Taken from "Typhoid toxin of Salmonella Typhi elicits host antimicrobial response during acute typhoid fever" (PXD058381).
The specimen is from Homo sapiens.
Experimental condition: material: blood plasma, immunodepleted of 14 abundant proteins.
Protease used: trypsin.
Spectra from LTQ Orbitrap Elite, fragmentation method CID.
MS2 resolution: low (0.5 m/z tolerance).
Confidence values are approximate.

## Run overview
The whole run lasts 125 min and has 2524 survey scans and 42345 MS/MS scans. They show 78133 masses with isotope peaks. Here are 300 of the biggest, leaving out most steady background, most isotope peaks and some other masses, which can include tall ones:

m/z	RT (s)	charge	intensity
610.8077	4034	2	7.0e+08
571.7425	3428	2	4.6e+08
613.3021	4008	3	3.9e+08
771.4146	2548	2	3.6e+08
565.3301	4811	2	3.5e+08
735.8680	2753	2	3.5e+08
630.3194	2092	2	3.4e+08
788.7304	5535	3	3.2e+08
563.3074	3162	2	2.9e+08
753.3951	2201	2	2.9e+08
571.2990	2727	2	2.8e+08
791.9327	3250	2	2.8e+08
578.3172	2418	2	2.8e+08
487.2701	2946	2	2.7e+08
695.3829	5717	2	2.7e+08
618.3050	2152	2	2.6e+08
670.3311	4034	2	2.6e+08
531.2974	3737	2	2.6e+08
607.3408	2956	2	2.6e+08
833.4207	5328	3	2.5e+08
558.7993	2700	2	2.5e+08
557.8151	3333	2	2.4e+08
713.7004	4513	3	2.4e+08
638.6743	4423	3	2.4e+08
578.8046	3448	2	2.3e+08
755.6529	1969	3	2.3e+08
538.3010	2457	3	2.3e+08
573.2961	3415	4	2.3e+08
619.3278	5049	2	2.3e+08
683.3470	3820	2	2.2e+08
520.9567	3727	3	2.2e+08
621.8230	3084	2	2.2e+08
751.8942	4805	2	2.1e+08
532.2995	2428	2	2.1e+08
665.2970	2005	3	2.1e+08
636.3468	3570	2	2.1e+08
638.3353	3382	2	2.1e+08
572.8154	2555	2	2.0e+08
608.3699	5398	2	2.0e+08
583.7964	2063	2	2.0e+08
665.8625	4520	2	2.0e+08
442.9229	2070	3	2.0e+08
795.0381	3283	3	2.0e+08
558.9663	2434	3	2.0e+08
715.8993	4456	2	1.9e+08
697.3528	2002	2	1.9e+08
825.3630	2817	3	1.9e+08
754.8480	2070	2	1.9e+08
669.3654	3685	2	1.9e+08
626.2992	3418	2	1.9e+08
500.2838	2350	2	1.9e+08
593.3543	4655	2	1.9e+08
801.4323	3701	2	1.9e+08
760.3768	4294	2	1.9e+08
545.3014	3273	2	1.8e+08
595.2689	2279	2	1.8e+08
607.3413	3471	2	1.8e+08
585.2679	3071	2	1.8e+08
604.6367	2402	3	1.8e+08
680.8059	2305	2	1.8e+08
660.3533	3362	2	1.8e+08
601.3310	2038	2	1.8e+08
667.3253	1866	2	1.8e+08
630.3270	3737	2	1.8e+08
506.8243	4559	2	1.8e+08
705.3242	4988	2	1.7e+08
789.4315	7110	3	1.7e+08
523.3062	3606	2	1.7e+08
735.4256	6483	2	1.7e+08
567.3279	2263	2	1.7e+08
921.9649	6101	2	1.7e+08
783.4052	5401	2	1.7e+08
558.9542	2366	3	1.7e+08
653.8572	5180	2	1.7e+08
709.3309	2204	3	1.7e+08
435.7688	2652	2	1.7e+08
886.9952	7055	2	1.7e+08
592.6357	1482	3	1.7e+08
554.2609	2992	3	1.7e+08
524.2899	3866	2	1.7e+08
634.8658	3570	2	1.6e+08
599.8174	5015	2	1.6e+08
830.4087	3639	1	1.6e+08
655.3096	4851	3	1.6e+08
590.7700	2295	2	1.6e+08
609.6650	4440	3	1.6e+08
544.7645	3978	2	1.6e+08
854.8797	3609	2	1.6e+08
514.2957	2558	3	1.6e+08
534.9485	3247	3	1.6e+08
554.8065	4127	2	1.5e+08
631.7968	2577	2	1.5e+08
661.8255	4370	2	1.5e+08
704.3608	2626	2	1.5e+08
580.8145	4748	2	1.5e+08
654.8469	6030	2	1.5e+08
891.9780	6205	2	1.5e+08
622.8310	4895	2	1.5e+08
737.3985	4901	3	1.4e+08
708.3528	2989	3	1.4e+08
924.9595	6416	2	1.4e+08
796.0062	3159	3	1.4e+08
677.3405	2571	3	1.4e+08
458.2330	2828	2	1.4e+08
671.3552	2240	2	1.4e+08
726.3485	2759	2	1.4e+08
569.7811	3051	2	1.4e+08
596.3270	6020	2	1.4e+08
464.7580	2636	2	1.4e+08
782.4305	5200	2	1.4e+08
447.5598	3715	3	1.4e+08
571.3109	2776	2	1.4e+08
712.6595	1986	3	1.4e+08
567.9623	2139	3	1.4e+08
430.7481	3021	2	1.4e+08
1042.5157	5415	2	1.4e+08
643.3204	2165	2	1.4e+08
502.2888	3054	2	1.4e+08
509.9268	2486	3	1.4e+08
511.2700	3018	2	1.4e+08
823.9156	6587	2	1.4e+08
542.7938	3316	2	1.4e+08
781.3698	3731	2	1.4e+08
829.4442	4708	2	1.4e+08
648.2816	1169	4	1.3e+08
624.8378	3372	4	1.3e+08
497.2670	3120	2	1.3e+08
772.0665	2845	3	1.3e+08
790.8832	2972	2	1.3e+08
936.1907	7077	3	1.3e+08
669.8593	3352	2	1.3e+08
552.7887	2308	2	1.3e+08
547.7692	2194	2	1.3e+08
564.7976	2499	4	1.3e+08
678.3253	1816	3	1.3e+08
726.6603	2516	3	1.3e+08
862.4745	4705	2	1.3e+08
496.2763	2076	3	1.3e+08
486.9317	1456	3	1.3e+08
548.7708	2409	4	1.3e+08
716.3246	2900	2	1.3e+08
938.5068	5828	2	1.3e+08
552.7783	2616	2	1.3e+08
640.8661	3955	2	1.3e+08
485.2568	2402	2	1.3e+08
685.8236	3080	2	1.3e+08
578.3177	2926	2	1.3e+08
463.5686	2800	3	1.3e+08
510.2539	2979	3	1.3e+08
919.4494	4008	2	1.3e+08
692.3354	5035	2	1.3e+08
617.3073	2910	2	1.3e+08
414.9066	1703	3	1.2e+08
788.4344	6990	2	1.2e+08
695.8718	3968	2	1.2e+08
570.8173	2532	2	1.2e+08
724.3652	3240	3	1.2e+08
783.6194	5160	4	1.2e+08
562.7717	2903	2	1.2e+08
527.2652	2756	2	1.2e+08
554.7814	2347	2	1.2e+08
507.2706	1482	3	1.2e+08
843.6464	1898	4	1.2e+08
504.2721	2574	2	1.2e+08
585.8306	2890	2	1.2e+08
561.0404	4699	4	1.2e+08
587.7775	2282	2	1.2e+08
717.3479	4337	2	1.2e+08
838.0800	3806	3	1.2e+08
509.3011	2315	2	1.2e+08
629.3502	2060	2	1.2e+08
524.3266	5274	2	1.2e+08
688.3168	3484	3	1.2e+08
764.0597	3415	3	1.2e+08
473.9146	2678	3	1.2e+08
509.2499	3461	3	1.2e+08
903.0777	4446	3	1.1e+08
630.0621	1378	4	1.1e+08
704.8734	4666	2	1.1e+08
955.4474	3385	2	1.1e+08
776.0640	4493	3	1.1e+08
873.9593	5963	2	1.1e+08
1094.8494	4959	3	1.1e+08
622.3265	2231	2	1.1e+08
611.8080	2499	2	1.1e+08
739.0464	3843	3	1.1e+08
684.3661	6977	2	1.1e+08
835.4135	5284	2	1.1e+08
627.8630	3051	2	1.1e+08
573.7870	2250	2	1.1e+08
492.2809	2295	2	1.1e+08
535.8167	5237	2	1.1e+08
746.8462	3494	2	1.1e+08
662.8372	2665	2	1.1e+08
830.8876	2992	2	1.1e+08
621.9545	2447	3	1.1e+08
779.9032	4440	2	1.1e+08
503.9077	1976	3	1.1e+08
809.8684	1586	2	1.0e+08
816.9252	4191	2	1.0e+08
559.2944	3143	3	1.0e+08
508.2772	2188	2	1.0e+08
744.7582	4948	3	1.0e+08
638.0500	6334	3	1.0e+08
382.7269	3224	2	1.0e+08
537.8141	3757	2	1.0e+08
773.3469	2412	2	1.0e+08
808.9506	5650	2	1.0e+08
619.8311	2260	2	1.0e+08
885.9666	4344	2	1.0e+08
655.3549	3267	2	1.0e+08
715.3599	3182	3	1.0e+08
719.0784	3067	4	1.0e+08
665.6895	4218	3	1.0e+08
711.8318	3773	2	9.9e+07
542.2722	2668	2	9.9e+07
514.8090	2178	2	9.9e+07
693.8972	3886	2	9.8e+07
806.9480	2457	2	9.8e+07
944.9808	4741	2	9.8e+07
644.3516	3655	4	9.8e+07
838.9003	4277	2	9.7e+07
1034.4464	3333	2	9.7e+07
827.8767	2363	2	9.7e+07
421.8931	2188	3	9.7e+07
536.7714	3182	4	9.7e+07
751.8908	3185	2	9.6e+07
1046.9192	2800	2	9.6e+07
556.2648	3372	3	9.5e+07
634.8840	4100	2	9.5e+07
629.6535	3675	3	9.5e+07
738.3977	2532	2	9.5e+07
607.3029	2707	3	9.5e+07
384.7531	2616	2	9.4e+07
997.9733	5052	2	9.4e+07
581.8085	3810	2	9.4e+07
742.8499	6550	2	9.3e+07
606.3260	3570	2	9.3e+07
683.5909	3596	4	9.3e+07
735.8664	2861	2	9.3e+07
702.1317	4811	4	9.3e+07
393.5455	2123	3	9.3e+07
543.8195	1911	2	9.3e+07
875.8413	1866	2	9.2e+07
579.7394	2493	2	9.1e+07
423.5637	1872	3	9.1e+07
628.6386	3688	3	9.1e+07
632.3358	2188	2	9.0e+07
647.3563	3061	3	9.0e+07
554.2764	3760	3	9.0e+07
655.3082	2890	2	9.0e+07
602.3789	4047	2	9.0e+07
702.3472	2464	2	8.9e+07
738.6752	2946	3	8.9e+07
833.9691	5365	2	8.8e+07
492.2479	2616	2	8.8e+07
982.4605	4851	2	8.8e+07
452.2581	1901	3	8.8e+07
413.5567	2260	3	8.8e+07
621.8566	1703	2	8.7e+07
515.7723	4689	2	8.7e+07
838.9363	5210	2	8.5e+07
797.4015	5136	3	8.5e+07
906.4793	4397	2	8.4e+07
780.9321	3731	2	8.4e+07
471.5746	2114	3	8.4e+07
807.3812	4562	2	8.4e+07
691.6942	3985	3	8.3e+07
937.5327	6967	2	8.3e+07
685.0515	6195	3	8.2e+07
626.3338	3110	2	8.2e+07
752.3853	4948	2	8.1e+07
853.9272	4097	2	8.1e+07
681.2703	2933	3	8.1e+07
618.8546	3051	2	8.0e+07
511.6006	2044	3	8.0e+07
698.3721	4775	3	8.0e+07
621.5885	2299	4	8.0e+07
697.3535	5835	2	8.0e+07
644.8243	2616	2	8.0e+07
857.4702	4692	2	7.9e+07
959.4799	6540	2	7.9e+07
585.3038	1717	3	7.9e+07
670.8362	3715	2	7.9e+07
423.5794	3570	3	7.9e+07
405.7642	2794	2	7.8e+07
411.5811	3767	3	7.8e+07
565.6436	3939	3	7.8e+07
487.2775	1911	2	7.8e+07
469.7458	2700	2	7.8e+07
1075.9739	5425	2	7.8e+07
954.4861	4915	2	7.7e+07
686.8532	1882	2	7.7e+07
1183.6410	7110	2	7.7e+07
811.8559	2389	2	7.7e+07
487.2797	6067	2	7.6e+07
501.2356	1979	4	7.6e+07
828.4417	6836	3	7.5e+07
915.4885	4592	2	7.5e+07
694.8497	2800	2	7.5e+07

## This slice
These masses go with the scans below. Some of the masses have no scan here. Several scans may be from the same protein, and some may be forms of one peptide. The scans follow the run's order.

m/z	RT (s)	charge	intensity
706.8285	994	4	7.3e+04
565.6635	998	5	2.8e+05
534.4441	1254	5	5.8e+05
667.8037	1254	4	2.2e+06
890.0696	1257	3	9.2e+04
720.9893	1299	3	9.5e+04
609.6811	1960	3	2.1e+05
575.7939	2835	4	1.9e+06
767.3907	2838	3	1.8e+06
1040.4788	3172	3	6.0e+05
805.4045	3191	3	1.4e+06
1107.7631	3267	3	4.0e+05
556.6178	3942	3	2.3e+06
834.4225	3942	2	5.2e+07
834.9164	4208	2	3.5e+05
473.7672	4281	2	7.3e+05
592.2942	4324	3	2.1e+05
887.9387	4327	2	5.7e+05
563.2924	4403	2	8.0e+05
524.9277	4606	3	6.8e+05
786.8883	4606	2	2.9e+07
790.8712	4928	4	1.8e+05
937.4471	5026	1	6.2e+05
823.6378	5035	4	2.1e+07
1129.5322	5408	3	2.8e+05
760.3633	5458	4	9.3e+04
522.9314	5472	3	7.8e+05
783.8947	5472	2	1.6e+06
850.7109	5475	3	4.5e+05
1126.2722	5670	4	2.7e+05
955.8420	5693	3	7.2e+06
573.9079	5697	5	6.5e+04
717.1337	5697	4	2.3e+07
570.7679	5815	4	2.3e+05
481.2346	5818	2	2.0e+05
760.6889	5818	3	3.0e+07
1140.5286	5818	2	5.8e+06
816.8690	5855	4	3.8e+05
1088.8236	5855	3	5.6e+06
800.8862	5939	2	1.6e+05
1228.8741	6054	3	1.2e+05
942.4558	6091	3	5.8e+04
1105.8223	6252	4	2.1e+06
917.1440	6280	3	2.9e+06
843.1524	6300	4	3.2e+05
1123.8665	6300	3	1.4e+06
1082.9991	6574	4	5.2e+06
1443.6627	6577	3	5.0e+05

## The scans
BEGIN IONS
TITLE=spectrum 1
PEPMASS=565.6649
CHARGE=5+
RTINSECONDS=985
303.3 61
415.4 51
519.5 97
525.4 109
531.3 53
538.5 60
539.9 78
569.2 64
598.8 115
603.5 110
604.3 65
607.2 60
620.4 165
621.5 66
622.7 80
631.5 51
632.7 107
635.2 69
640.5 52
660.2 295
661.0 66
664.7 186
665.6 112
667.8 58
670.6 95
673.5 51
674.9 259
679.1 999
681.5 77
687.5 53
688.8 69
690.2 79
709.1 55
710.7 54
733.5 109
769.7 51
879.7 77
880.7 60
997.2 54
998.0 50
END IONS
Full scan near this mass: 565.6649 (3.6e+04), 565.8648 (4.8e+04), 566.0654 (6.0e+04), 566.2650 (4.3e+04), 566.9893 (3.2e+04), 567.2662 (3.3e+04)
Suggested sequence: LGEDHKQC[Carbamidomethyl]VPHDQC[Carbamidomethyl]AC[Carbamidomethyl]GVLTSEKR
Assignment confidence: high, 90%
Protein: Vitamin K-dependent protein Z (PROZ, P22891)
Fragment annotation:
- 620.4: y5
- 603.5: y5-17
- 525.4: y9^2 or b9-18^2
- 733.5: y6
- 519.5: y4
- 621.5: y5 iso1
- 303.3: y2
- 709.1: b12^2
- 997.2: b17^2

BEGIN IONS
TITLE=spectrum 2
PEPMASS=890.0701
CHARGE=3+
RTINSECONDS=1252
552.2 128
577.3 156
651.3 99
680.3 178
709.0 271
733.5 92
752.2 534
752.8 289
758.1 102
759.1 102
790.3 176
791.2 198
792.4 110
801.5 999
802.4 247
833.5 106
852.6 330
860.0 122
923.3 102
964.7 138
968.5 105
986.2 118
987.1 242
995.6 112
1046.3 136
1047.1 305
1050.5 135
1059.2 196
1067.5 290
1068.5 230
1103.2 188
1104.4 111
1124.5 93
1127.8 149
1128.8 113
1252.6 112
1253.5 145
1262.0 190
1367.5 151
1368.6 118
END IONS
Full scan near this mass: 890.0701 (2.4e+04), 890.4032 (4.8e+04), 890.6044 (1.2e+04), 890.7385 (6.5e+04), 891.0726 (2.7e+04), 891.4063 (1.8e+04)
Suggested sequence: LGEDHKQC[Carbamidomethyl]VPHDQC[Carbamidomethyl]AC[Carbamidomethyl]GVLTSEK
Assignment confidence: very high, 99%
Protein: Vitamin K-dependent protein Z (PROZ, P22891)
Fragment annotation:
- 801.5: y14^2
- 752.2: y19^3
- 852.6: y22^3 or b14^2
- 1067.5: b9
- 752.8: y13^2
- 709.0: b12^2
- 1068.5: b9 iso1
- 1059.2: y18^2
- 1262.0: b22^2
- 1103.2: b19^2
- 680.3: b6
- 790.3: b7-18 or y20^3
- 577.3: y5
- 1367.5: y12
- 1127.8: y19^2
- 1046.3: b18^2
- 552.2: b5
- 1368.6: y12 iso1
- 1252.6: y11
- 792.4: y14-18^2 or b21-18^3
- 833.5: y21^3
- 968.5: b8 or b16^2
- 651.3: b11^2
- 1124.5: y10
- 733.5: y7

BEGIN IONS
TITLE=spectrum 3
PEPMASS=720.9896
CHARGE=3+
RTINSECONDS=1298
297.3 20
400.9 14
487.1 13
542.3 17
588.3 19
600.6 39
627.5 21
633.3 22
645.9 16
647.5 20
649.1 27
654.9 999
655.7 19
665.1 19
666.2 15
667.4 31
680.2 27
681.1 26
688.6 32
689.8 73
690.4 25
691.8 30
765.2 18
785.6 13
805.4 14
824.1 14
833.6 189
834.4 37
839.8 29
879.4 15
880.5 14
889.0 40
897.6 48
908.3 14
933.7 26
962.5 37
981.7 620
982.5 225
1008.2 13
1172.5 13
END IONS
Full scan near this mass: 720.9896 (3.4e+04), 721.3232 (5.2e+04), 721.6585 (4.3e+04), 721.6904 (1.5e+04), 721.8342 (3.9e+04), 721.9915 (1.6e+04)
Suggested sequence: no reliable match

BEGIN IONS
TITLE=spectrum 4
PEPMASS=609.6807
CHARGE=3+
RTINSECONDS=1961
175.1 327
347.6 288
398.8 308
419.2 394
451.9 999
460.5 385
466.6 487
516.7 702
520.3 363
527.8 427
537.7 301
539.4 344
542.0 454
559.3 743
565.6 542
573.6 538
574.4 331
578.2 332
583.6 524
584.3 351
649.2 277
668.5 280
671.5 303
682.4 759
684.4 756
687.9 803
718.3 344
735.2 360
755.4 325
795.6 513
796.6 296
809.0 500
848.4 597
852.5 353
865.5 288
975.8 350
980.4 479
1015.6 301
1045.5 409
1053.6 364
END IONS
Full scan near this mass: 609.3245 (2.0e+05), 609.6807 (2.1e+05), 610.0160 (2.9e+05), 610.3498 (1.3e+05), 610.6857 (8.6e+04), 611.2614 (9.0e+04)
Suggested sequence: RPSEIVIGQC[Carbamidomethyl]KVIATR
Assignment confidence: very high, 99%
Protein: Histidine-rich glycoprotein (HRG, P04196)
Fragment annotation:
- 682.4: b6
- 684.4: b12^2
- 559.3: y5
- 516.7: y9^2
- 573.6: y10^2
- 795.6: b7
- 460.5: y4
- 852.5: b8
- 975.8: y8
- 175.1: y1
- 796.6: b7 iso1
- 347.6: y3

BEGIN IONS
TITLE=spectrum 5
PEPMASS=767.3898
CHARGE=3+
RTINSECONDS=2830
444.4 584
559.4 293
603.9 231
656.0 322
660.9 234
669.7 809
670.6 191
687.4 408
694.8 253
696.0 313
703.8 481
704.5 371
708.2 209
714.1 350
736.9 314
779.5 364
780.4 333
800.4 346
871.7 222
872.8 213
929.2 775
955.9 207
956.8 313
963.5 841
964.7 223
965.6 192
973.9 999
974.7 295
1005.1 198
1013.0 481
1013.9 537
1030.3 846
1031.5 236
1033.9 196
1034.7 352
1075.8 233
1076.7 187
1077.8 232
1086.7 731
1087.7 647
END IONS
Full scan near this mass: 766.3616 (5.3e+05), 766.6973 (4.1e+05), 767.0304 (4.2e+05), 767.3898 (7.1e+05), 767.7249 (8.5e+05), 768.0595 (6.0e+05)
Suggested sequence: KLISVDTEHSNIYLQN[Deamidated]GPDR
Assignment confidence: high, 90%
Protein: Ceruloplasmin (CP, P00450)
Fragment annotation:
- 973.9: y17^2
- 1030.3: y18^2
- 963.5: y8
- 669.7: b12^2
- 929.2: b16^2
- 1086.7: y19^2
- 444.4: y4
- 687.4: y6
- 800.4: y7
- 559.4: y5
- 1077.8: y19-18^2
- 603.9: b11-18^2
- 964.7: y8 iso1
- 871.7: b15^2 or y15-18^2
- 708.2: y12^2
- 1076.7: y9

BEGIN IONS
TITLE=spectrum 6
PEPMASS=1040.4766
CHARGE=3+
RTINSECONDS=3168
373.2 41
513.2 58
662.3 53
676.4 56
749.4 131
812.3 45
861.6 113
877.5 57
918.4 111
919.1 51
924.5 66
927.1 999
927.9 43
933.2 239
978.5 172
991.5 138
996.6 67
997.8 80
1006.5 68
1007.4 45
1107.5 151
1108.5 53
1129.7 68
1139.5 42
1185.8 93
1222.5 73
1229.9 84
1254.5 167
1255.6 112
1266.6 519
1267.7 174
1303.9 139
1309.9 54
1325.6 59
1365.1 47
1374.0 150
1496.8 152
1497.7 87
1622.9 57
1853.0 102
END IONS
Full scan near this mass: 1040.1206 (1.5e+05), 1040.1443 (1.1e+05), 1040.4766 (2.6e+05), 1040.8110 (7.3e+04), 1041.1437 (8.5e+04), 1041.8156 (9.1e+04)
Suggested sequence: RSVAVYGQYGGQPC[Carbamidomethyl]VGNAFETQSC[Carbamidomethyl]EPTR selected as M+1
Assignment confidence: moderate, 70%
Could also be: RSVAVYGQYGGQPC[Carbamidomethyl]VGN[Deamidated]AFETQSC[Carbamidomethyl]EPTR - very low, 10%; RSVAVYGQYGGQ[Deamidated]PC[Carbamidomethyl]VGNAFETQSC[Carbamidomethyl]EPTR - very low, 10%; something else - very low, 10%
Protein: Complement component C7 (C7, P10643)
Fragment annotation, taking the likeliest candidate:
- 927.1: y16^2
- 1266.6: b12
- 933.2: b18^2
- 1267.7: b12 iso1
- 978.5: y8
- 1254.5: y10
- 1496.8: y13
- 1107.5: y9
- 1374.0: b25^2
- 1303.9: y23^2
- 749.4: y6
- 861.6: b8
- 1255.6: y10 iso1
- 1853.0: y16
- 1185.8: b22^2
- 1497.7: y13 iso1
- 997.8: b19-18^2
- 1222.5: y22^2
- 1129.7: y20^2
- 996.6: a9
- 1325.6: y11
- 877.5: y7
- 1622.9: b15
- 676.4: b6
- 1108.5: y9 iso1
- 662.3: y5
- 812.3: b15^2
- 373.2: y3

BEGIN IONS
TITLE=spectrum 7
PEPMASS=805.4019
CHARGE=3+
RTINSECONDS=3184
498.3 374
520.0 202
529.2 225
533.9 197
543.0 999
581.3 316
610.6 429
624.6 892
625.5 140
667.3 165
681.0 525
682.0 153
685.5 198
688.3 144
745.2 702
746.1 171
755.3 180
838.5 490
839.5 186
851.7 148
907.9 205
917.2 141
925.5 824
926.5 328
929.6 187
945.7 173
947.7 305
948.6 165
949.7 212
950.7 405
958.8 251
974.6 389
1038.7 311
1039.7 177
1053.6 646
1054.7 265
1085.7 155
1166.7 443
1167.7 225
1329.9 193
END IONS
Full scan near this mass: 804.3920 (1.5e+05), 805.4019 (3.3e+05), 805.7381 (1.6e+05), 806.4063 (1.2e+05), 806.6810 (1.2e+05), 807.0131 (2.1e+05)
Suggested sequence: RLIDQYGTHYLQSGSLGGEYR selected as M+1
Assignment confidence: high, 85%
Could also be: something else - very low, 15%
Protein: Complement component C7 (C7, P10643)
Fragment annotation:
- 543.0: b9^2
- 624.6: b10^2
- 925.5: y9
- 745.2: b12^2
- 1053.6: y10
- 681.0: b11^2
- 838.5: y8
- 1166.7: y11
- 498.3: b4
- 926.5: y9 iso1
- 581.3: y5
- 1038.7: b19^2
- 947.7: b8
- 1054.7: y10 iso1
- 958.8: y17^2
- 1167.7: y11 iso1
- 949.7: y17-18^2
- 1329.9: y12
- 929.6: b8-18
- 839.5: y8 iso1
- 945.7: b17^2
- 948.6: b8 iso1
- 851.7: b15-18^2
- 917.2: b16^2

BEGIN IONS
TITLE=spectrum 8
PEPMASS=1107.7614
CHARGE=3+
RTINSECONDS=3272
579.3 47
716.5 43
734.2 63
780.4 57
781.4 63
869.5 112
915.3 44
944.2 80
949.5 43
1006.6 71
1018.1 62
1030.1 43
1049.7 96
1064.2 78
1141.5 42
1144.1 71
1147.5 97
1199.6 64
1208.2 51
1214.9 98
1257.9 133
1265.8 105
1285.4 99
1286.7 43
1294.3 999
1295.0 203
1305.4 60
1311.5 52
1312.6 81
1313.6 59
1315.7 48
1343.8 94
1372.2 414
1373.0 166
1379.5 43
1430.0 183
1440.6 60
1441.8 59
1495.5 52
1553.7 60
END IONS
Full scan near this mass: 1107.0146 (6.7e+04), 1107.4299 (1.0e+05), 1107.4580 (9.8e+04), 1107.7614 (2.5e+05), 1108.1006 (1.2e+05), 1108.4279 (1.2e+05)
Suggested sequence: DTDMDGVGDQC[Carbamidomethyl]DNC[Carbamidomethyl]PLEHNPDQLDSDSDR selected as M+1
Assignment confidence: low, 45%
Could also be: DTDMDGVGDQC[Carbamidomethyl]DN[Deamidated]C[Carbamidomethyl]PLEHNPDQLDSDSDR - very low, 25%; DTDMDGVGDQ[Deamidated]C[Carbamidomethyl]DNC[Carbamidomethyl]PLEHNPDQLDSDSDR - very low, 15%; something else - very low, 15%
Protein: Thrombospondin-1 (THBS1, P07996), if the peptide is right
Fragment annotation, taking the likeliest candidate:
- 1294.3: y22^2
- 1372.2: y24^2
- 1430.0: y25^2
- 1257.9: b22^2
- 869.5: y15^2
- 1265.8: y21^2
- 1285.4: y22-18^2 or y22-17^2
- 1147.5: y10
- 1343.8: y23^2
- 1064.2: y18^2
- 1006.6: y17^2
- 1144.1: y19^2
- 734.2: b7
- 1208.2: y20^2
- 579.3: y5
- 949.5: y16^2

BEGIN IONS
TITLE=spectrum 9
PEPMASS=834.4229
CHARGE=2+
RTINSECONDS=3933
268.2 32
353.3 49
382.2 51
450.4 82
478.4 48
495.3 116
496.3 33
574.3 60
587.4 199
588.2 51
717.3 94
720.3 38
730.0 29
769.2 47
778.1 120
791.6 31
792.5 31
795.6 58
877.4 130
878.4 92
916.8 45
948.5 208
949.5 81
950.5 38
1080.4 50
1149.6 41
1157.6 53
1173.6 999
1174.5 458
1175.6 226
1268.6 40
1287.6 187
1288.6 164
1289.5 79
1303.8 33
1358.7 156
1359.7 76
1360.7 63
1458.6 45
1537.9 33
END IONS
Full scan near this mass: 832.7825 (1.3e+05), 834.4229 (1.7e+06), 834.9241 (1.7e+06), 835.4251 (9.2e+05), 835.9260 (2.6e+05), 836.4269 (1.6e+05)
Suggested sequence: LPVANPQAC[Carbamidomethyl]ENWLR
Assignment confidence: very high, 99%
Protein: Complement C1r subcomponent (C1R, P00736)
Fragment annotation:
- 1173.6: y9
- 1174.5: y9 iso1
- 948.5: y7
- 587.4: y9^2
- 1287.6: y10
- 1288.6: y10 iso1
- 1358.7: y11
- 877.4: y6
- 778.1: y13^2
- 495.3: b5
- 717.3: y5
- 878.4: y6 iso1
- 949.5: y7 iso1
- 1359.7: y11 iso1
- 574.3: b6-18
- 353.3: a4
- 478.4: b5-17
- 496.3: b5 iso1

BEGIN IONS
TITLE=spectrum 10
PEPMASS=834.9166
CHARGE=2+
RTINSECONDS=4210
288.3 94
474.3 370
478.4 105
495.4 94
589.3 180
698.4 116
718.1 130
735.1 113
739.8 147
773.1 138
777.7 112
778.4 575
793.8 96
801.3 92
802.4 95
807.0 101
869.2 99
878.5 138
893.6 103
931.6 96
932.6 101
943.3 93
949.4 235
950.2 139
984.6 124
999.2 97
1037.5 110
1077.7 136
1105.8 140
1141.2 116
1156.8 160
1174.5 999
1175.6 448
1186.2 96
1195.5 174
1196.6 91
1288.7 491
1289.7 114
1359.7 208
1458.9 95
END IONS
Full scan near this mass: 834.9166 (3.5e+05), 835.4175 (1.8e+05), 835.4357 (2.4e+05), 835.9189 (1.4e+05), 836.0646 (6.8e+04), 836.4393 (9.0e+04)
Suggested sequence: LPVANPQAC[Carbamidomethyl]EN[Deamidated]WLR
Assignment confidence: very high, 99%
Protein: Complement C1r subcomponent (C1R, P00736)
Fragment annotation:
- 1174.5: y9
- 778.4: y13^2
- 1288.7: y10
- 1175.6: y9 iso1
- 474.3: y3
- 949.4: y7
- 1359.7: y11
- 589.3: y4
- 1195.5: b11
- 878.5: y6
- 1077.7: y8
- 1289.7: y10 iso1
- 478.4: b5-17
- 1458.9: y12
- 495.4: b5
- 288.3: y2
- 1196.6: b11 iso1

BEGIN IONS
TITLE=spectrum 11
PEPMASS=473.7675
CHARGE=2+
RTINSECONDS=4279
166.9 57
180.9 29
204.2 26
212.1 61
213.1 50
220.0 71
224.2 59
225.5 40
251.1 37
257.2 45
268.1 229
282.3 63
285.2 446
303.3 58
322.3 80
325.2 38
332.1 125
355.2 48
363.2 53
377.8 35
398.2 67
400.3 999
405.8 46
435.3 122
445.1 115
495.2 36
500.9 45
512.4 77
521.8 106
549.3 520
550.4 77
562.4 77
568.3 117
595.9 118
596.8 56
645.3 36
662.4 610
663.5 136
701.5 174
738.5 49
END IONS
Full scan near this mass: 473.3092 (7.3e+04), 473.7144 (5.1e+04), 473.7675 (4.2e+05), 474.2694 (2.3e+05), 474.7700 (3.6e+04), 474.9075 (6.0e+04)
Suggested sequence: FHINLFR
Assignment confidence: very high, 99%
Protein: Complement C2 (C2, P06681)
Fragment annotation:
- 400.3: y6^2
- 662.4: y5
- 549.3: y4
- 285.2: b2
- 268.1: b2-17
- 663.5: y5 iso1
- 332.1: y5^2
- 435.3: y3
- 322.3: y2
- 512.4: b4
- 550.4: y4 iso1
- 398.2: b3
- 257.2: a2

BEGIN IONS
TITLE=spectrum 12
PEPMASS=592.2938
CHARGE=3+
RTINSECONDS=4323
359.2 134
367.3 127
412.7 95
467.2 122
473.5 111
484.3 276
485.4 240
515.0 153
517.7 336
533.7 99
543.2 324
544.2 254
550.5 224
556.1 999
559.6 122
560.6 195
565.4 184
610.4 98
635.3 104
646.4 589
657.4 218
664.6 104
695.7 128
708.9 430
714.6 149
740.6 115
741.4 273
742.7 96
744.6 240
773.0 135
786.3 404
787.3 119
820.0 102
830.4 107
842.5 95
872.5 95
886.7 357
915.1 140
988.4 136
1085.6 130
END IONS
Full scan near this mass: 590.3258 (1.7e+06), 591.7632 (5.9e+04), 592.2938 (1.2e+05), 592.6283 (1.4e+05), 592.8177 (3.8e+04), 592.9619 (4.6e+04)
Suggested sequence: PIC[Carbamidomethyl]LPC[Carbamidomethyl]TM[Oxidation]EANLALR
Assignment confidence: high, 90%
Protein: Complement C2 (C2, P06681)
Fragment annotation:
- 646.4: y11^2
- 708.9: b12^2
- 786.3: y7
- 517.7: y9^2
- 484.3: b4
- 741.4: b6
- 744.6: b13^2
- 657.4: y6
- 359.2: y3
- 467.2: y8^2
- 787.3: y7 iso1
- 842.5: b7
- 412.7: b7-18^2

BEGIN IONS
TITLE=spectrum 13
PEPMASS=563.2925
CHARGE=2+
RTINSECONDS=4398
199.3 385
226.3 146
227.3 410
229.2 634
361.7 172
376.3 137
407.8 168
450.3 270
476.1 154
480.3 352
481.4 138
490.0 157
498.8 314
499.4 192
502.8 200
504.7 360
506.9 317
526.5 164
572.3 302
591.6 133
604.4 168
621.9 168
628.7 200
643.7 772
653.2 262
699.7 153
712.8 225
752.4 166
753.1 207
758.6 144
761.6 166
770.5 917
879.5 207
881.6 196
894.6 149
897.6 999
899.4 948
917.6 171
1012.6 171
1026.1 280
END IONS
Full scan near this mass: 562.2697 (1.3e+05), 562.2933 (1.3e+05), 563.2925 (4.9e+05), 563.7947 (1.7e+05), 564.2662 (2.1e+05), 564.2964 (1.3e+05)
Suggested sequence: LLEPHC[Carbamidomethyl]FPL
Assignment confidence: very high, 99%
Protein: Complement component C7 (C7, P10643)
Fragment annotation:
- 897.6: b7
- 899.4: y7
- 770.5: y6
- 229.2: y2
- 227.3: b2
- 199.3: a2
- 506.9: y8^2
- 450.3: y7^2
- 879.5: b7-18
- 881.6: y7-18
- 1012.6: y8
- 376.3: y3

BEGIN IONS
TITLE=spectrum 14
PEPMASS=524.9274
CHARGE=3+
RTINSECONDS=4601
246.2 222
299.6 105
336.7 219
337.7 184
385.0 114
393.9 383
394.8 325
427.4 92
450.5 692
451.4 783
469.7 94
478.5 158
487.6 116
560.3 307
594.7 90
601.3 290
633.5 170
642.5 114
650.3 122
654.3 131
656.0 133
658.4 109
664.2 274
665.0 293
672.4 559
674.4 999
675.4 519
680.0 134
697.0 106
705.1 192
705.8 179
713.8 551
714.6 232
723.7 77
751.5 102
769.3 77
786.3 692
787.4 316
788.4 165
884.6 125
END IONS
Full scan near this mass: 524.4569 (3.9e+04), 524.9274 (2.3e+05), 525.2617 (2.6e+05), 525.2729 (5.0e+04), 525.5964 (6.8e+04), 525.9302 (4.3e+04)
Suggested sequence: QEDDLANINQWVK
Assignment confidence: very high, 99%
Protein: Alpha-2-antiplasmin (SERPINF2, P08697)
Fragment annotation:
- 674.4: y5
- 451.4: y7^2
- 450.5: b8^2
- 786.3: b7
- 672.4: b6
- 713.8: b12^2
- 675.4: y5 iso1
- 393.9: b7^2
- 560.3: y4
- 601.3: b5
- 664.2: b11^2
- 246.2: y2
- 336.7: b6^2
- 705.1: b12-18^2
- 654.3: b6-18
- 658.4: y11^2
- 769.3: b7-17

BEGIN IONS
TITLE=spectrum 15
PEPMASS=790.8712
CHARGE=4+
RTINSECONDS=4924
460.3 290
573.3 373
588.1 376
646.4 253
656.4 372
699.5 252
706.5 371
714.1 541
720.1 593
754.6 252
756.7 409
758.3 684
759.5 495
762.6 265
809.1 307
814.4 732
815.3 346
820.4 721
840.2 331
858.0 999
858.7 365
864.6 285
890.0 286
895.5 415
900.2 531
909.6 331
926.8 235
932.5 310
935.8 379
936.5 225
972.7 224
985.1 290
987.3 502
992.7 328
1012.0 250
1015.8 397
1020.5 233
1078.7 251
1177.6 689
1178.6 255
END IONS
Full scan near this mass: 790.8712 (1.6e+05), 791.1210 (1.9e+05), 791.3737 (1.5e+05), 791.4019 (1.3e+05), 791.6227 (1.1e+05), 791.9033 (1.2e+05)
Suggested sequence: QGYQLIEGN[Deamidated]QVLHSFTAVC[Carbamidomethyl]QDDGTWHR
Assignment confidence: very low, 30%
Could also be: QGYQLIEGNQVLHSFTAVC[Carbamidomethyl]Q[Deamidated]DDGTWHR - very low, 15%; Q[Deamidated]GYQLIEGNQVLHSFTAVC[Carbamidomethyl]QDDGTWHR - very low, 5%; QGYQLIEGNQ[Deamidated]VLHSFTAVC[Carbamidomethyl]QDDGTWHR - very low, 5%; something else - low, 45%
These differ only in where the modification sits.
Protein: Complement C1r subcomponent (C1R, P00736), if the peptide is right
Fragment annotation, taking the likeliest candidate:
- 858.0: y22^3
- 820.4: y21^3
- 758.3: y19^3
- 895.5: y23^3
- 656.4: y5
- 858.7: b15^2
- 840.2: y14^2
- 992.7: y25^3
- 985.1: b18-18^2
- 460.3: b4-17

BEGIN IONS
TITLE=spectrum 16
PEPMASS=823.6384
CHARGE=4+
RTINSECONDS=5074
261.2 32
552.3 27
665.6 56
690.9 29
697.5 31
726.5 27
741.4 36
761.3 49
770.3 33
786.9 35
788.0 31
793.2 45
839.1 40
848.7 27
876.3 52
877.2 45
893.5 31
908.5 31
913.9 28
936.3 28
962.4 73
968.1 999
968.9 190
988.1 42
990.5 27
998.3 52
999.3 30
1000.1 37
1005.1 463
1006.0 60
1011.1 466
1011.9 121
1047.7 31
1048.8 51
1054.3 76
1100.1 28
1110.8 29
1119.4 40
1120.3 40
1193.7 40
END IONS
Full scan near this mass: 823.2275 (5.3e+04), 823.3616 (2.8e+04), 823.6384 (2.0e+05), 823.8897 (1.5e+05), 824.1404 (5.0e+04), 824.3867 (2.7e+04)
Suggested sequence: FLEPFDIDDHQQVHC[Carbamidomethyl]PYDQLQIYANGK selected as M+1
Assignment confidence: moderate, 65%
Could also be: something else - very low, 35%
Protein: Complement C1r subcomponent (C1R, P00736), if the peptide is right
Fragment annotation:
- 1011.1: y25^3
- 665.6: y6
- 261.2: b2
- 1100.1: y18^2
- 552.3: y5

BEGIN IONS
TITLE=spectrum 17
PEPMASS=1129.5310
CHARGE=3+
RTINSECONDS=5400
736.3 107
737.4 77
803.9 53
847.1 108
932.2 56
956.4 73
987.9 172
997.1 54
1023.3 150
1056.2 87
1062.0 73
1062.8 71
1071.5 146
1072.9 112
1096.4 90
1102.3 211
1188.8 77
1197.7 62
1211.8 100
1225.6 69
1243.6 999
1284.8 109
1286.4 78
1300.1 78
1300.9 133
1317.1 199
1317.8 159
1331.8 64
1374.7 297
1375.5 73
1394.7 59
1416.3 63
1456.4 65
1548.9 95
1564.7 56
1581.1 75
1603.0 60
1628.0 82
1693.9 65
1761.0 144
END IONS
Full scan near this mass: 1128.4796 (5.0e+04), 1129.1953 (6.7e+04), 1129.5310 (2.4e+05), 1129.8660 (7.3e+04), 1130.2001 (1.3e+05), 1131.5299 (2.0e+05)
Suggested sequence: QPYSYDFPEDVAPALGTSFSHM[Oxidation]LGATN[Deamidated]PTQK
Assignment confidence: very low, 35%
Could also be: QPYSYDFPEDVAPALGTSFSHM[Oxidation]LGATNPTQ[Deamidated]K - very low, 10%; QPYSYDFPEDVAPALGTSFSHM[Oxidation]LGATNPTQK selected as M+1 - very low, 5%; something else - low, 50%
Protein: Complement C2 (C2, P06681), if the peptide is right
Fragment annotation, taking the likeliest candidate:
- 1243.6: y24^2
- 1374.7: y26^2
- 1317.1: y25^2
- 987.9: y19^2
- 1023.3: y20^2
- 1072.9: y21^2
- 847.1: y16^2 or b15^2
- 736.3: b6-18
- 1581.1: y29^2
- 1225.6: b10-17
- 1456.4: y27^2
- 1197.7: y11-17
- 1394.7: b12-18

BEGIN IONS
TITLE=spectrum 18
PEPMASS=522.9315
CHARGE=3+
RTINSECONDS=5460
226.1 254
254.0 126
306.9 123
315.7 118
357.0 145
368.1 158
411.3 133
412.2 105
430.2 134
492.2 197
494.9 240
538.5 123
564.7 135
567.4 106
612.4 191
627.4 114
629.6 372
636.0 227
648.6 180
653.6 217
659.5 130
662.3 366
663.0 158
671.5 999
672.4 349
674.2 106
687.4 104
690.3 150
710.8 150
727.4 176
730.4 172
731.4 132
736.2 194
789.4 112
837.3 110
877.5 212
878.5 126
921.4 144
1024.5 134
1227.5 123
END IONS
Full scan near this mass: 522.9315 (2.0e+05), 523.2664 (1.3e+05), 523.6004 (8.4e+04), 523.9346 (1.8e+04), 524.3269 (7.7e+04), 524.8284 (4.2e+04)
Suggested sequence: PQVSMFFTHTFPK
Assignment confidence: very high, 99%
Protein: Histidine-rich glycoprotein (HRG, P04196)
Fragment annotation:
- 671.5: y11^2
- 662.3: b11^2
- 226.1: b2
- 877.5: y7
- 492.2: y4
- 730.4: y6
- 710.8: b12^2
- 690.3: b6
- 921.4: b8-17
- 430.2: y7-18^2
- 1024.5: y8
- 878.5: y7 iso1
- 538.5: b9^2
- 837.3: b7

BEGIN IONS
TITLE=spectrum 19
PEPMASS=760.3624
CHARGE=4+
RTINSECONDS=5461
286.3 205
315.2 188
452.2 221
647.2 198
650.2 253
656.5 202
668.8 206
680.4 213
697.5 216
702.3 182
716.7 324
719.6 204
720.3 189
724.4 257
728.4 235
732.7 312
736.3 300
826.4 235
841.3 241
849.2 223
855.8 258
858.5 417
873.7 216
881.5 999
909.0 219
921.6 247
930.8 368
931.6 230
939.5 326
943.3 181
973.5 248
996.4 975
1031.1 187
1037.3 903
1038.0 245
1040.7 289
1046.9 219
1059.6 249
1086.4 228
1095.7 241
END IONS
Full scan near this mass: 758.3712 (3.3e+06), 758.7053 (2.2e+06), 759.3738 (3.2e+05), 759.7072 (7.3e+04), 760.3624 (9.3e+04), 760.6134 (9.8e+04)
Suggested sequence: not identified

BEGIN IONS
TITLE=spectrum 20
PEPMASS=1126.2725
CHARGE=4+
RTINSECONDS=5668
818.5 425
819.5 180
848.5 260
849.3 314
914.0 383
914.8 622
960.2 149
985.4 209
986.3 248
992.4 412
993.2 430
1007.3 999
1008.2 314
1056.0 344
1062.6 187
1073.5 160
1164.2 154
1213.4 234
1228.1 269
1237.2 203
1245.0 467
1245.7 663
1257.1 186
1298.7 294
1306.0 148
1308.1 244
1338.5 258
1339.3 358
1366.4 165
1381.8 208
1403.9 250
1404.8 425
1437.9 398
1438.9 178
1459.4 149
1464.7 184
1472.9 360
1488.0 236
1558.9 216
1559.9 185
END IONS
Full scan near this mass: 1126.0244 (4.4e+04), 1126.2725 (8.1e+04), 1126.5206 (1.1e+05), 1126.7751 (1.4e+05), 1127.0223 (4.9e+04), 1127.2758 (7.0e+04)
Suggested sequence: RDTANLFPQTSLTLHMWPDTEGTFNVEC[Carbamidomethyl]LTTDHYTGGM[Oxidation]K selected as M+1
Assignment confidence: low, 55%
Could also be: something else - low, 45%
Protein: Ceruloplasmin (CP, P00450), if the peptide is right
Fragment annotation:
- 1007.3: b17^2
- 1245.0: y22^2
- 818.5: b7
- 1437.9: b25^2
- 914.0: b16^2
- 1056.0: b18^2
- 1228.1: b21^2
- 848.5: b15^2
- 1338.5: y23^2
- 1403.9: y24^2
- 1558.9: b14
- 1559.9: b14 iso1
- 819.5: b7 iso1

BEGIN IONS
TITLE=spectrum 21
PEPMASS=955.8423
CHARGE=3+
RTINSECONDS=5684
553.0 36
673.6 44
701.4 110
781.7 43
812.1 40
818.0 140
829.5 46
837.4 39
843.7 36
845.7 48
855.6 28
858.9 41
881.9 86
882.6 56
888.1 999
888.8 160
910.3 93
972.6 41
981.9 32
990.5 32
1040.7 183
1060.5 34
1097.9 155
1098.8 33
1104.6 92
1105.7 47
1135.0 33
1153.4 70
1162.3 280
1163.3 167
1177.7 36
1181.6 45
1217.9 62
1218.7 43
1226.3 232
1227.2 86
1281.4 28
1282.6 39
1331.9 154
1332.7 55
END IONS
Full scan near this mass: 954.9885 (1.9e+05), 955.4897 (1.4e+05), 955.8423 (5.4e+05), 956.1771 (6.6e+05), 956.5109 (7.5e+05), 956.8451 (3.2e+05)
Suggested sequence: GFPIKEDFLEQSEQLFGAKPVSLTGK
Assignment confidence: very high, 99%
Protein: Alpha-2-antiplasmin (SERPINF2, P08697)
Fragment annotation:
- 888.1: y24^3 or b24^3
- 1162.3: y21^2
- 1226.3: y22^2
- 1097.9: y20^2
- 1331.9: b24^2
- 818.0: y22^3
- 701.4: y7
- 910.3: y17^2
- 1104.6: y11
- 881.9: b15^2 or y24-18^3
- 845.7: y16^2
- 1105.7: y11 iso1
- 829.5: y8
- 673.6: y13^2
- 1282.6: y23^2
- 553.0: y11^2
- 1281.4: b23^2

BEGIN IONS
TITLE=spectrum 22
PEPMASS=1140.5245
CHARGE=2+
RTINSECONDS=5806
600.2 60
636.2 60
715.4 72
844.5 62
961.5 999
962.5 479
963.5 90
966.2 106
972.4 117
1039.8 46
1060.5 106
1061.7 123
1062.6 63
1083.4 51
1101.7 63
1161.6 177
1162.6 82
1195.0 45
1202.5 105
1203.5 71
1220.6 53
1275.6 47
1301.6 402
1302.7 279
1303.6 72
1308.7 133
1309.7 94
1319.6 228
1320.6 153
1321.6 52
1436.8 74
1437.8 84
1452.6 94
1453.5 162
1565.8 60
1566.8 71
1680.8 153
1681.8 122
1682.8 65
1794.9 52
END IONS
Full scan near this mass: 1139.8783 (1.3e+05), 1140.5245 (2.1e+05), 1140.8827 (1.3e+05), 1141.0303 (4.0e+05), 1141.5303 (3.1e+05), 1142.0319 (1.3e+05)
Suggested sequence: DSFHLDEQFTVPVEMMQAR
Assignment confidence: very high, 99%
Protein: Alpha-2-antiplasmin (SERPINF2, P08697)
Fragment annotation:
- 961.5: y8
- 962.5: y8 iso1
- 1301.6: b11-18
- 1302.7: b11-18 iso1
- 1319.6: b11
- 1161.6: y10
- 1320.6: b11 iso1
- 1680.8: y14
- 1308.7: y11
- 1681.8: y14 iso1
- 972.4: b8
- 1060.5: y9
- 966.2: y16^2
- 1202.5: b10-18
- 1309.7: y11 iso1
- 1162.6: y10 iso1
- 1436.8: y12
- 715.4: b6
- 1566.8: y13 iso1
- 844.5: b7
- 600.2: b5
- 636.2: y5
- 1565.8: y13
- 1220.6: b10

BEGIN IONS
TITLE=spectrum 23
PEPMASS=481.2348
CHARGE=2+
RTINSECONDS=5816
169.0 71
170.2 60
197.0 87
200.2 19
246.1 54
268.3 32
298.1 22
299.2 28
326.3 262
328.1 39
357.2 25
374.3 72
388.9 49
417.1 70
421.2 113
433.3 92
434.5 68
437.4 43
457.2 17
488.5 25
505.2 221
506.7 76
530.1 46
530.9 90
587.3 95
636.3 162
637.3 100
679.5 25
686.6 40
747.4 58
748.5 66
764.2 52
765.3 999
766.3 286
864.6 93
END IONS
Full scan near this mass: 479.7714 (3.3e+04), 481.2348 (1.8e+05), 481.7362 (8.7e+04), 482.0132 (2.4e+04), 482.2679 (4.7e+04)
Suggested sequence: PVEMMQAR
Assignment confidence: very high, 99%
Protein: Alpha-2-antiplasmin (SERPINF2, P08697)
Fragment annotation:
- 765.3: y6
- 766.3: y6 iso1
- 326.3: b3
- 505.2: y4
- 636.3: y5
- 864.6: y7
- 197.0: b2
- 374.3: y3
- 169.0: a2
- 747.4: y6-18
- 246.1: y2
- 357.2: y3-17
- 298.1: a3
- 457.2: b4

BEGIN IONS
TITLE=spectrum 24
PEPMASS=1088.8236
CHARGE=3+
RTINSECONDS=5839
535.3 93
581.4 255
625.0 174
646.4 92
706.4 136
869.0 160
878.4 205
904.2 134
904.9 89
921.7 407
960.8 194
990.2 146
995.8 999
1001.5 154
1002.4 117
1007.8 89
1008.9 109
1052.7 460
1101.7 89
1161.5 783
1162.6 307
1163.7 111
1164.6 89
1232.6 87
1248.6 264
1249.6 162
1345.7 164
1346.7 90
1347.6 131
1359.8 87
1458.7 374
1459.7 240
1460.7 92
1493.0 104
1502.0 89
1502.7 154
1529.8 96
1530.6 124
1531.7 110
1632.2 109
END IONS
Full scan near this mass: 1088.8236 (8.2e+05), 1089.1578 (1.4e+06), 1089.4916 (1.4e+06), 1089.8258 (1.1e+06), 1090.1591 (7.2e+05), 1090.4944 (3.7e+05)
Suggested sequence: VYPGEQYTYMLLATEEQSPGEGDGNC[Carbamidomethyl]VTR
Assignment confidence: very high, 99%
Protein: Ceruloplasmin (CP, P00450)
Fragment annotation:
- 1161.5: y11
- 1052.7: b18^2
- 1458.7: b12
- 1162.6: y11 iso1
- 1248.6: y12
- 581.4: y11^2
- 1459.7: b12 iso1
- 878.4: y8
- 960.8: y18^2
- 625.0: y12^2
- 1345.7: b11
- 1249.6: y12 iso1
- 706.4: y6
- 904.2: y17^2
- 1529.8: b13
- 535.3: y4
- 646.4: a6
- 1346.7: b11 iso1
- 1502.0: y27^2
- 1232.6: b10

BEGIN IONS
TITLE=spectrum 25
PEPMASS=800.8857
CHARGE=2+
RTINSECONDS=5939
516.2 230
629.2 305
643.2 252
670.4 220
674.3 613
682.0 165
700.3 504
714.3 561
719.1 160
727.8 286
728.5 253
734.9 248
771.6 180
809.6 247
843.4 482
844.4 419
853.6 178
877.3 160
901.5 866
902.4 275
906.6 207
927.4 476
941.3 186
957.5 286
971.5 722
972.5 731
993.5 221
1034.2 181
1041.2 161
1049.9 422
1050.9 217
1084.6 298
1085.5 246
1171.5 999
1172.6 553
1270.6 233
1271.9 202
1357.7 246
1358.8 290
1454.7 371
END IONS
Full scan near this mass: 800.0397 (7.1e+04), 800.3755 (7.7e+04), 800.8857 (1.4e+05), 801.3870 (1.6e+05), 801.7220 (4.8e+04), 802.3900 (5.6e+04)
Against scan 14, this peptide measures about 28.00 Da heavier. Recurring here: scan 14's y5. Moved by the same mass: scan 14's b5 to 629.2, b6 to 700.3.
Suggested sequence: [Formyl]-QEDDLANINQWVK
Assignment confidence: high, 90%
Protein: Alpha-2-antiplasmin (SERPINF2, P08697)
Fragment annotation:
- 901.5: y7
- 972.5: y8
- 674.3: y5
- 700.3: b6
- 927.4: b8
- 1454.7: b12
- 629.2: b5
- 902.4: y7 iso1
- 516.2: b4

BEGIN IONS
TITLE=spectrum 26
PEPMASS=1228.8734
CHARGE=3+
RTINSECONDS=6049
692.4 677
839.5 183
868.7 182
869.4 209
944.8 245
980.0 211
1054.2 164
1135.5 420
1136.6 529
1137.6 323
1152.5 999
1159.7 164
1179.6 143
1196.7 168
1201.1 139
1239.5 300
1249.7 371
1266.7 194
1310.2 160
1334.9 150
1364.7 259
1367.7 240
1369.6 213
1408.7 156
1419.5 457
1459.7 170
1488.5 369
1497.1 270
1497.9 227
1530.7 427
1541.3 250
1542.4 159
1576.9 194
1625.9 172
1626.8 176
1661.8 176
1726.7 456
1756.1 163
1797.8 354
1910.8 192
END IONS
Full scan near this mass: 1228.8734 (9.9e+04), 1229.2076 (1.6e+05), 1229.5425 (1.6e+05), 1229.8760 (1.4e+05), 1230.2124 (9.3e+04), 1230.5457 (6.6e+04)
Suggested sequence: ADDKVYPGEQYTYMLLATEEQSPGEGDGNC[Trioxidation]VTR
Assignment confidence: very low, 35%
Could also be: something else - moderate, 65%
Protein: Ceruloplasmin (CP, P00450), if the peptide is right
Fragment annotation:
- 1152.5: y11
- 692.4: b6
- 1726.7: y16
- 1530.7: b13
- 1135.5: y11-17
- 1797.8: y17
- 1239.5: y12
- 1497.1: y27^2
- 944.8: b16^2
- 1367.7: b12 or y13
- 980.0: b17^2
- 869.4: y8
- 1266.7: b11
- 1910.8: y18
- 1626.8: y15 iso1
- 1661.8: b14
- 1625.9: y15
- 1159.7: y21^2 or b20^2
- 1756.1: b32^2
- 1408.7: b25^2
- 1201.1: y22-18^2

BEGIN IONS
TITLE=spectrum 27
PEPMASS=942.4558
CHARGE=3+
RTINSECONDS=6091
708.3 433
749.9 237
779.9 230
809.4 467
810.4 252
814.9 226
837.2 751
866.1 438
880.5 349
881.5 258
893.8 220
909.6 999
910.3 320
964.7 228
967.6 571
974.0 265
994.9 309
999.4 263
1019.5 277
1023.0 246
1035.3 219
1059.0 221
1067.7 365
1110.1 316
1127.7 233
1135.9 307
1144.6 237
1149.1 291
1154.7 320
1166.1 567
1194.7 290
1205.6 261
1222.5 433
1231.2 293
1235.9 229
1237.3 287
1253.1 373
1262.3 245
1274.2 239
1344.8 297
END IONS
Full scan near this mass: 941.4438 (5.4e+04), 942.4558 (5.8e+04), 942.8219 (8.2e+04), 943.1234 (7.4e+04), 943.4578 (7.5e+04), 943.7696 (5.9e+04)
Suggested sequence: unassigned

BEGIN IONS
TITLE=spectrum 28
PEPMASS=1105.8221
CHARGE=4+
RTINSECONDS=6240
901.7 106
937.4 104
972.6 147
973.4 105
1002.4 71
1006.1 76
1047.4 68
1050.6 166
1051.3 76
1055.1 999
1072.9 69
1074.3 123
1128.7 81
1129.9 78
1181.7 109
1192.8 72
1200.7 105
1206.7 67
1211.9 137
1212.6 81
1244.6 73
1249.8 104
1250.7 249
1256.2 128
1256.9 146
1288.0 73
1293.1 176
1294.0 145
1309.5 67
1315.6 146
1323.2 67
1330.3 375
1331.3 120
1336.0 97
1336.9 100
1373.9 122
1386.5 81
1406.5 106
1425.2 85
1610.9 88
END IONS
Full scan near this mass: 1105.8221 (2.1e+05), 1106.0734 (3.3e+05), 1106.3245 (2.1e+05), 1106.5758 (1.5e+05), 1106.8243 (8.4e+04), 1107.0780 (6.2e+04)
Suggested sequence: GFPIKEDFLEQSEQLFGAKPVSLTGKQEDDLANINQWVK selected as M+1
Assignment confidence: high, 85%
Could also be: something else - very low, 15%
Protein: Alpha-2-antiplasmin (SERPINF2, P08697)
Fragment annotation:
- 1293.1: y34^3
- 972.6: y8
- 1315.6: y11
- 1211.9: y32^3 or b33^3
- 1256.2: y23^2
- 1074.3: b19-18^2 or b29^3
- 901.7: y7
- 973.4: y8 iso1
- 1200.7: y10
- 1336.0: y35^3
- 1425.2: b38^3
- 1386.5: y25^2
- 1047.4: b9

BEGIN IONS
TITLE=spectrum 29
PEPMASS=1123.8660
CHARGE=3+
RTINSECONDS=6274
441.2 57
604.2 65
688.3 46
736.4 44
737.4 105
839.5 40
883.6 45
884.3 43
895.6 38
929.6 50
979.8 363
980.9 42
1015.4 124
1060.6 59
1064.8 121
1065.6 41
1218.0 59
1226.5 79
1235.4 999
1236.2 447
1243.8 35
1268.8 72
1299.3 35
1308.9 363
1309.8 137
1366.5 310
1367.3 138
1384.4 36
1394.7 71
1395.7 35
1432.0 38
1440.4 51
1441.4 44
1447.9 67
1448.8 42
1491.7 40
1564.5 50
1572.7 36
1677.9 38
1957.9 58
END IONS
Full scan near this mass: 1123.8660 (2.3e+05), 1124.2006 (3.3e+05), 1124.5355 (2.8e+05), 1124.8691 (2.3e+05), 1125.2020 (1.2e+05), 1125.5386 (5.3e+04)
Suggested sequence: QPYSYDFPEDVAPALGTSFSHMLGATNPTQK
Assignment confidence: high, 90%
Protein: Complement C2 (C2, P06681)
Fragment annotation:
- 1235.4: y24^2
- 1308.9: y25^2
- 979.8: y19^2
- 1366.5: y26^2
- 1015.4: y20^2
- 1064.8: y21^2
- 737.4: b6-17
- 1268.8: b23-18^2
- 1394.7: b12-18
- 1447.9: y27^2
- 1060.6: y10
- 1957.9: y19
- 929.6: y9
- 688.3: y6
- 736.4: b6-18
- 884.3: b7-17
- 895.6: y17^2
- 1572.7: y29^2
- 1395.7: b12-18 iso1

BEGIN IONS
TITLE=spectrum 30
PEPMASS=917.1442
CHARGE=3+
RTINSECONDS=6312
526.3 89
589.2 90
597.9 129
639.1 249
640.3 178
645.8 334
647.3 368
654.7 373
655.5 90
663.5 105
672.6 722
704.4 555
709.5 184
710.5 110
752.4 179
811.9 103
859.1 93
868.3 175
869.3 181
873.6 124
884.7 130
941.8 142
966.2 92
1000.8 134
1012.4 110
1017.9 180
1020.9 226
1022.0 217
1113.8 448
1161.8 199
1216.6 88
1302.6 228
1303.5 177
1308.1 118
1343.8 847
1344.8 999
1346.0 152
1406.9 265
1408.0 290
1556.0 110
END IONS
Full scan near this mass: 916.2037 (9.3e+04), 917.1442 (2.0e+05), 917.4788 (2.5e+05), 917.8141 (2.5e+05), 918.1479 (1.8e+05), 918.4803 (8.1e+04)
Suggested sequence: LLEPHC[Carbamidomethyl]FPLSLVPTEFC[Carbamidomethyl]PSPPALK
Assignment confidence: high, 90%
Protein: Complement component C7 (C7, P10643)
Fragment annotation:
- 1343.8: y12
- 672.6: y12^2
- 654.7: b11^2
- 1408.0: b12 iso1
- 1406.9: b12
- 1302.6: b23^2
- 1020.9: b17^2
- 1161.8: b20^2
- 709.5: y7
- 752.4: b13^2
- 1000.8: y18^2
- 597.9: b10^2
- 1012.4: b17-18^2
- 710.5: y7 iso1
- 1556.0: y14
- 663.5: y12-18^2

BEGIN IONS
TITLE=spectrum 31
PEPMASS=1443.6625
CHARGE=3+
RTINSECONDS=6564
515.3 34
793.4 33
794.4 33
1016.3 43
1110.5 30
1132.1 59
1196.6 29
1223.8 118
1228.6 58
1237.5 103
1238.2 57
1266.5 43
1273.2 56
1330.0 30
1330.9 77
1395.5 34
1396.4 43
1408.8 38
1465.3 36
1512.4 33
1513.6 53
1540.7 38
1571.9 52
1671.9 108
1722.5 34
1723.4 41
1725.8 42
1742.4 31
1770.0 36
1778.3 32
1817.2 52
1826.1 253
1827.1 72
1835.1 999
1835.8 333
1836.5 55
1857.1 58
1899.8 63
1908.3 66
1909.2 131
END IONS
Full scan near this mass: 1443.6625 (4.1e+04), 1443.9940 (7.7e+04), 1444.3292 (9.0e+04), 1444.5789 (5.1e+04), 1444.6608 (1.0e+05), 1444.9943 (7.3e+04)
Suggested sequence: DTANLFPQTSLTLHMWPDTEGTFNVEC[Carbamidomethyl]LTTDHYTGGMK
Assignment confidence: high, 90%
Protein: Ceruloplasmin (CP, P00450)
Fragment annotation:
- 1223.8: y11
- 1237.5: y22^2
- 1908.3: y33^2
- 1857.1: b16
- 1016.3: y18^2
- 1725.8: y15
- 515.3: b5
- 793.4: y7
- 1110.5: y10

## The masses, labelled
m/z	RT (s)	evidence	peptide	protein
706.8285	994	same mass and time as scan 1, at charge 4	LGEDHKQC[Carbamidomethyl]VPHDQC[Carbamidomethyl]AC[Carbamidomethyl]GVLTSEKR	PROZ
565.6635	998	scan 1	LGEDHKQC[Carbamidomethyl]VPHDQC[Carbamidomethyl]AC[Carbamidomethyl]GVLTSEKR	PROZ
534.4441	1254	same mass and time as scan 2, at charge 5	LGEDHKQC[Carbamidomethyl]VPHDQC[Carbamidomethyl]AC[Carbamidomethyl]GVLTSEK	PROZ
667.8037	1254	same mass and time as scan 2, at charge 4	LGEDHKQC[Carbamidomethyl]VPHDQC[Carbamidomethyl]AC[Carbamidomethyl]GVLTSEK	PROZ
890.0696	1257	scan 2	LGEDHKQC[Carbamidomethyl]VPHDQC[Carbamidomethyl]AC[Carbamidomethyl]GVLTSEK	PROZ
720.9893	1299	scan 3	not assigned	-
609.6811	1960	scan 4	RPSEIVIGQC[Carbamidomethyl]KVIATR	HRG
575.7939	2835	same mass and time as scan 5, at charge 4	KLISVDTEHSNIYLQN[Deamidated]GPDR	CP
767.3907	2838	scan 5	KLISVDTEHSNIYLQN[Deamidated]GPDR	CP
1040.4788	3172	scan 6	RSVAVYGQYGGQPC[Carbamidomethyl]VGNAFETQSC[Carbamidomethyl]EPTR selected as M+1 (modification uncertain)	C7
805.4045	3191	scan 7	RLIDQYGTHYLQSGSLGGEYR selected as M+1	C7
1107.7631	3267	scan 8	DTDMDGVGDQC[Carbamidomethyl]DNC[Carbamidomethyl]PLEHNPDQLDSDSDR selected as M+1 (only a guess)	THBS1, if the peptide is right
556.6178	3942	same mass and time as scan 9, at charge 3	LPVANPQAC[Carbamidomethyl]ENWLR	C1R
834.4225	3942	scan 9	LPVANPQAC[Carbamidomethyl]ENWLR	C1R
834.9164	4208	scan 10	LPVANPQAC[Carbamidomethyl]EN[Deamidated]WLR	C1R
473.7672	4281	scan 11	FHINLFR	C2
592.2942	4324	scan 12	PIC[Carbamidomethyl]LPC[Carbamidomethyl]TM[Oxidation]EANLALR	C2
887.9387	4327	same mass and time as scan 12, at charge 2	PIC[Carbamidomethyl]LPC[Carbamidomethyl]TM[Oxidation]EANLALR	C2
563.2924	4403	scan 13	LLEPHC[Carbamidomethyl]FPL	C7
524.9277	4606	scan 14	QEDDLANINQWVK	SERPINF2
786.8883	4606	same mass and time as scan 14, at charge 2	QEDDLANINQWVK	SERPINF2
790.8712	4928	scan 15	QGYQLIEGN[Deamidated]QVLHSFTAVC[Carbamidomethyl]QDDGTWHR (only a guess)	C1R, if the peptide is right
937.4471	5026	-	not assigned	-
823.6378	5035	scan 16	FLEPFDIDDHQQVHC[Carbamidomethyl]PYDQLQIYANGK selected as M+1 (uncertain)	C1R, if the peptide is right
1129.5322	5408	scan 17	QPYSYDFPEDVAPALGTSFSHM[Oxidation]LGATN[Deamidated]PTQK (only a guess)	C2, if the peptide is right
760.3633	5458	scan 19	not assigned	-
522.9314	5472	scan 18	PQVSMFFTHTFPK	HRG
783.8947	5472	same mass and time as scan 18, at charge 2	PQVSMFFTHTFPK	HRG
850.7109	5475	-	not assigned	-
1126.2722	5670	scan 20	RDTANLFPQTSLTLHMWPDTEGTFNVEC[Carbamidomethyl]LTTDHYTGGM[Oxidation]K selected as M+1 (uncertain)	CP, if the peptide is right
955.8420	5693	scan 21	GFPIKEDFLEQSEQLFGAKPVSLTGK	SERPINF2
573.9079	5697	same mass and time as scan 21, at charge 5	GFPIKEDFLEQSEQLFGAKPVSLTGK	SERPINF2
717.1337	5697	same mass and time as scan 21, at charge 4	GFPIKEDFLEQSEQLFGAKPVSLTGK	SERPINF2
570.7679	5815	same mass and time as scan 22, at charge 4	DSFHLDEQFTVPVEMMQAR	SERPINF2
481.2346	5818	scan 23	PVEMMQAR	SERPINF2
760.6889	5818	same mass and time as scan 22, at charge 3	DSFHLDEQFTVPVEMMQAR	SERPINF2
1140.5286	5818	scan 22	DSFHLDEQFTVPVEMMQAR	SERPINF2
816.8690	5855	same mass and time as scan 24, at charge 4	VYPGEQYTYMLLATEEQSPGEGDGNC[Carbamidomethyl]VTR	CP
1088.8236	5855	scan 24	VYPGEQYTYMLLATEEQSPGEGDGNC[Carbamidomethyl]VTR	CP
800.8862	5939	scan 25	[Formyl]-QEDDLANINQWVK	SERPINF2
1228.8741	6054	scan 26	ADDKVYPGEQYTYMLLATEEQSPGEGDGNC[Trioxidation]VTR (only a guess)	CP, if the peptide is right
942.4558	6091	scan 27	not assigned	-
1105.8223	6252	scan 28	GFPIKEDFLEQSEQLFGAKPVSLTGKQEDDLANINQWVK selected as M+1	SERPINF2
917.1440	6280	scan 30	LLEPHC[Carbamidomethyl]FPLSLVPTEFC[Carbamidomethyl]PSPPALK	C7
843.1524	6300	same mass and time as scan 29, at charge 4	QPYSYDFPEDVAPALGTSFSHMLGATNPTQK	C2
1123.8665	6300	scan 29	QPYSYDFPEDVAPALGTSFSHMLGATNPTQK	C2
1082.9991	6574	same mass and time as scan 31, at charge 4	DTANLFPQTSLTLHMWPDTEGTFNVEC[Carbamidomethyl]LTTDHYTGGMK	CP
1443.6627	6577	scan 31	DTANLFPQTSLTLHMWPDTEGTFNVEC[Carbamidomethyl]LTTDHYTGGMK	CP

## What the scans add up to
- Scans 1 and 2: 2 peptides of Vitamin K-dependent protein Z (PROZ, P22891). These scans cover residues 158-181 of its 400 residues.
- Scans 4 and 18: 2 peptides of Histidine-rich glycoprotein (HRG, P04196). These scans cover residues 96-111 and 513-525 of its 525 residues.
- Scans 5, 24 and 31: 3 peptides of Ceruloplasmin (CP, P00450). These scans cover residues 43-62, 149-177 and 673-710 of its 1065 residues. Scans 20 and 26 may belong here too.
- Scans 6, 7, 13 and 30: 4 peptides of Complement component C7 (C7, P10643). These scans cover residues 50-77, 294-314 and 555-578 of its 843 residues.
- Scans 11, 12 and 29: 3 peptides of Complement C2 (C2, P06681). These scans cover residues 206-236, 579-593 and 728-734 of its 752 residues. Scan 17 may belong here too.
- Scans 14, 21, 22, 23, 25 and 28: 5 peptides of Alpha-2-antiplasmin (SERPINF2, P08697). These scans cover residues 171-209 and 253-271 of its 491 residues.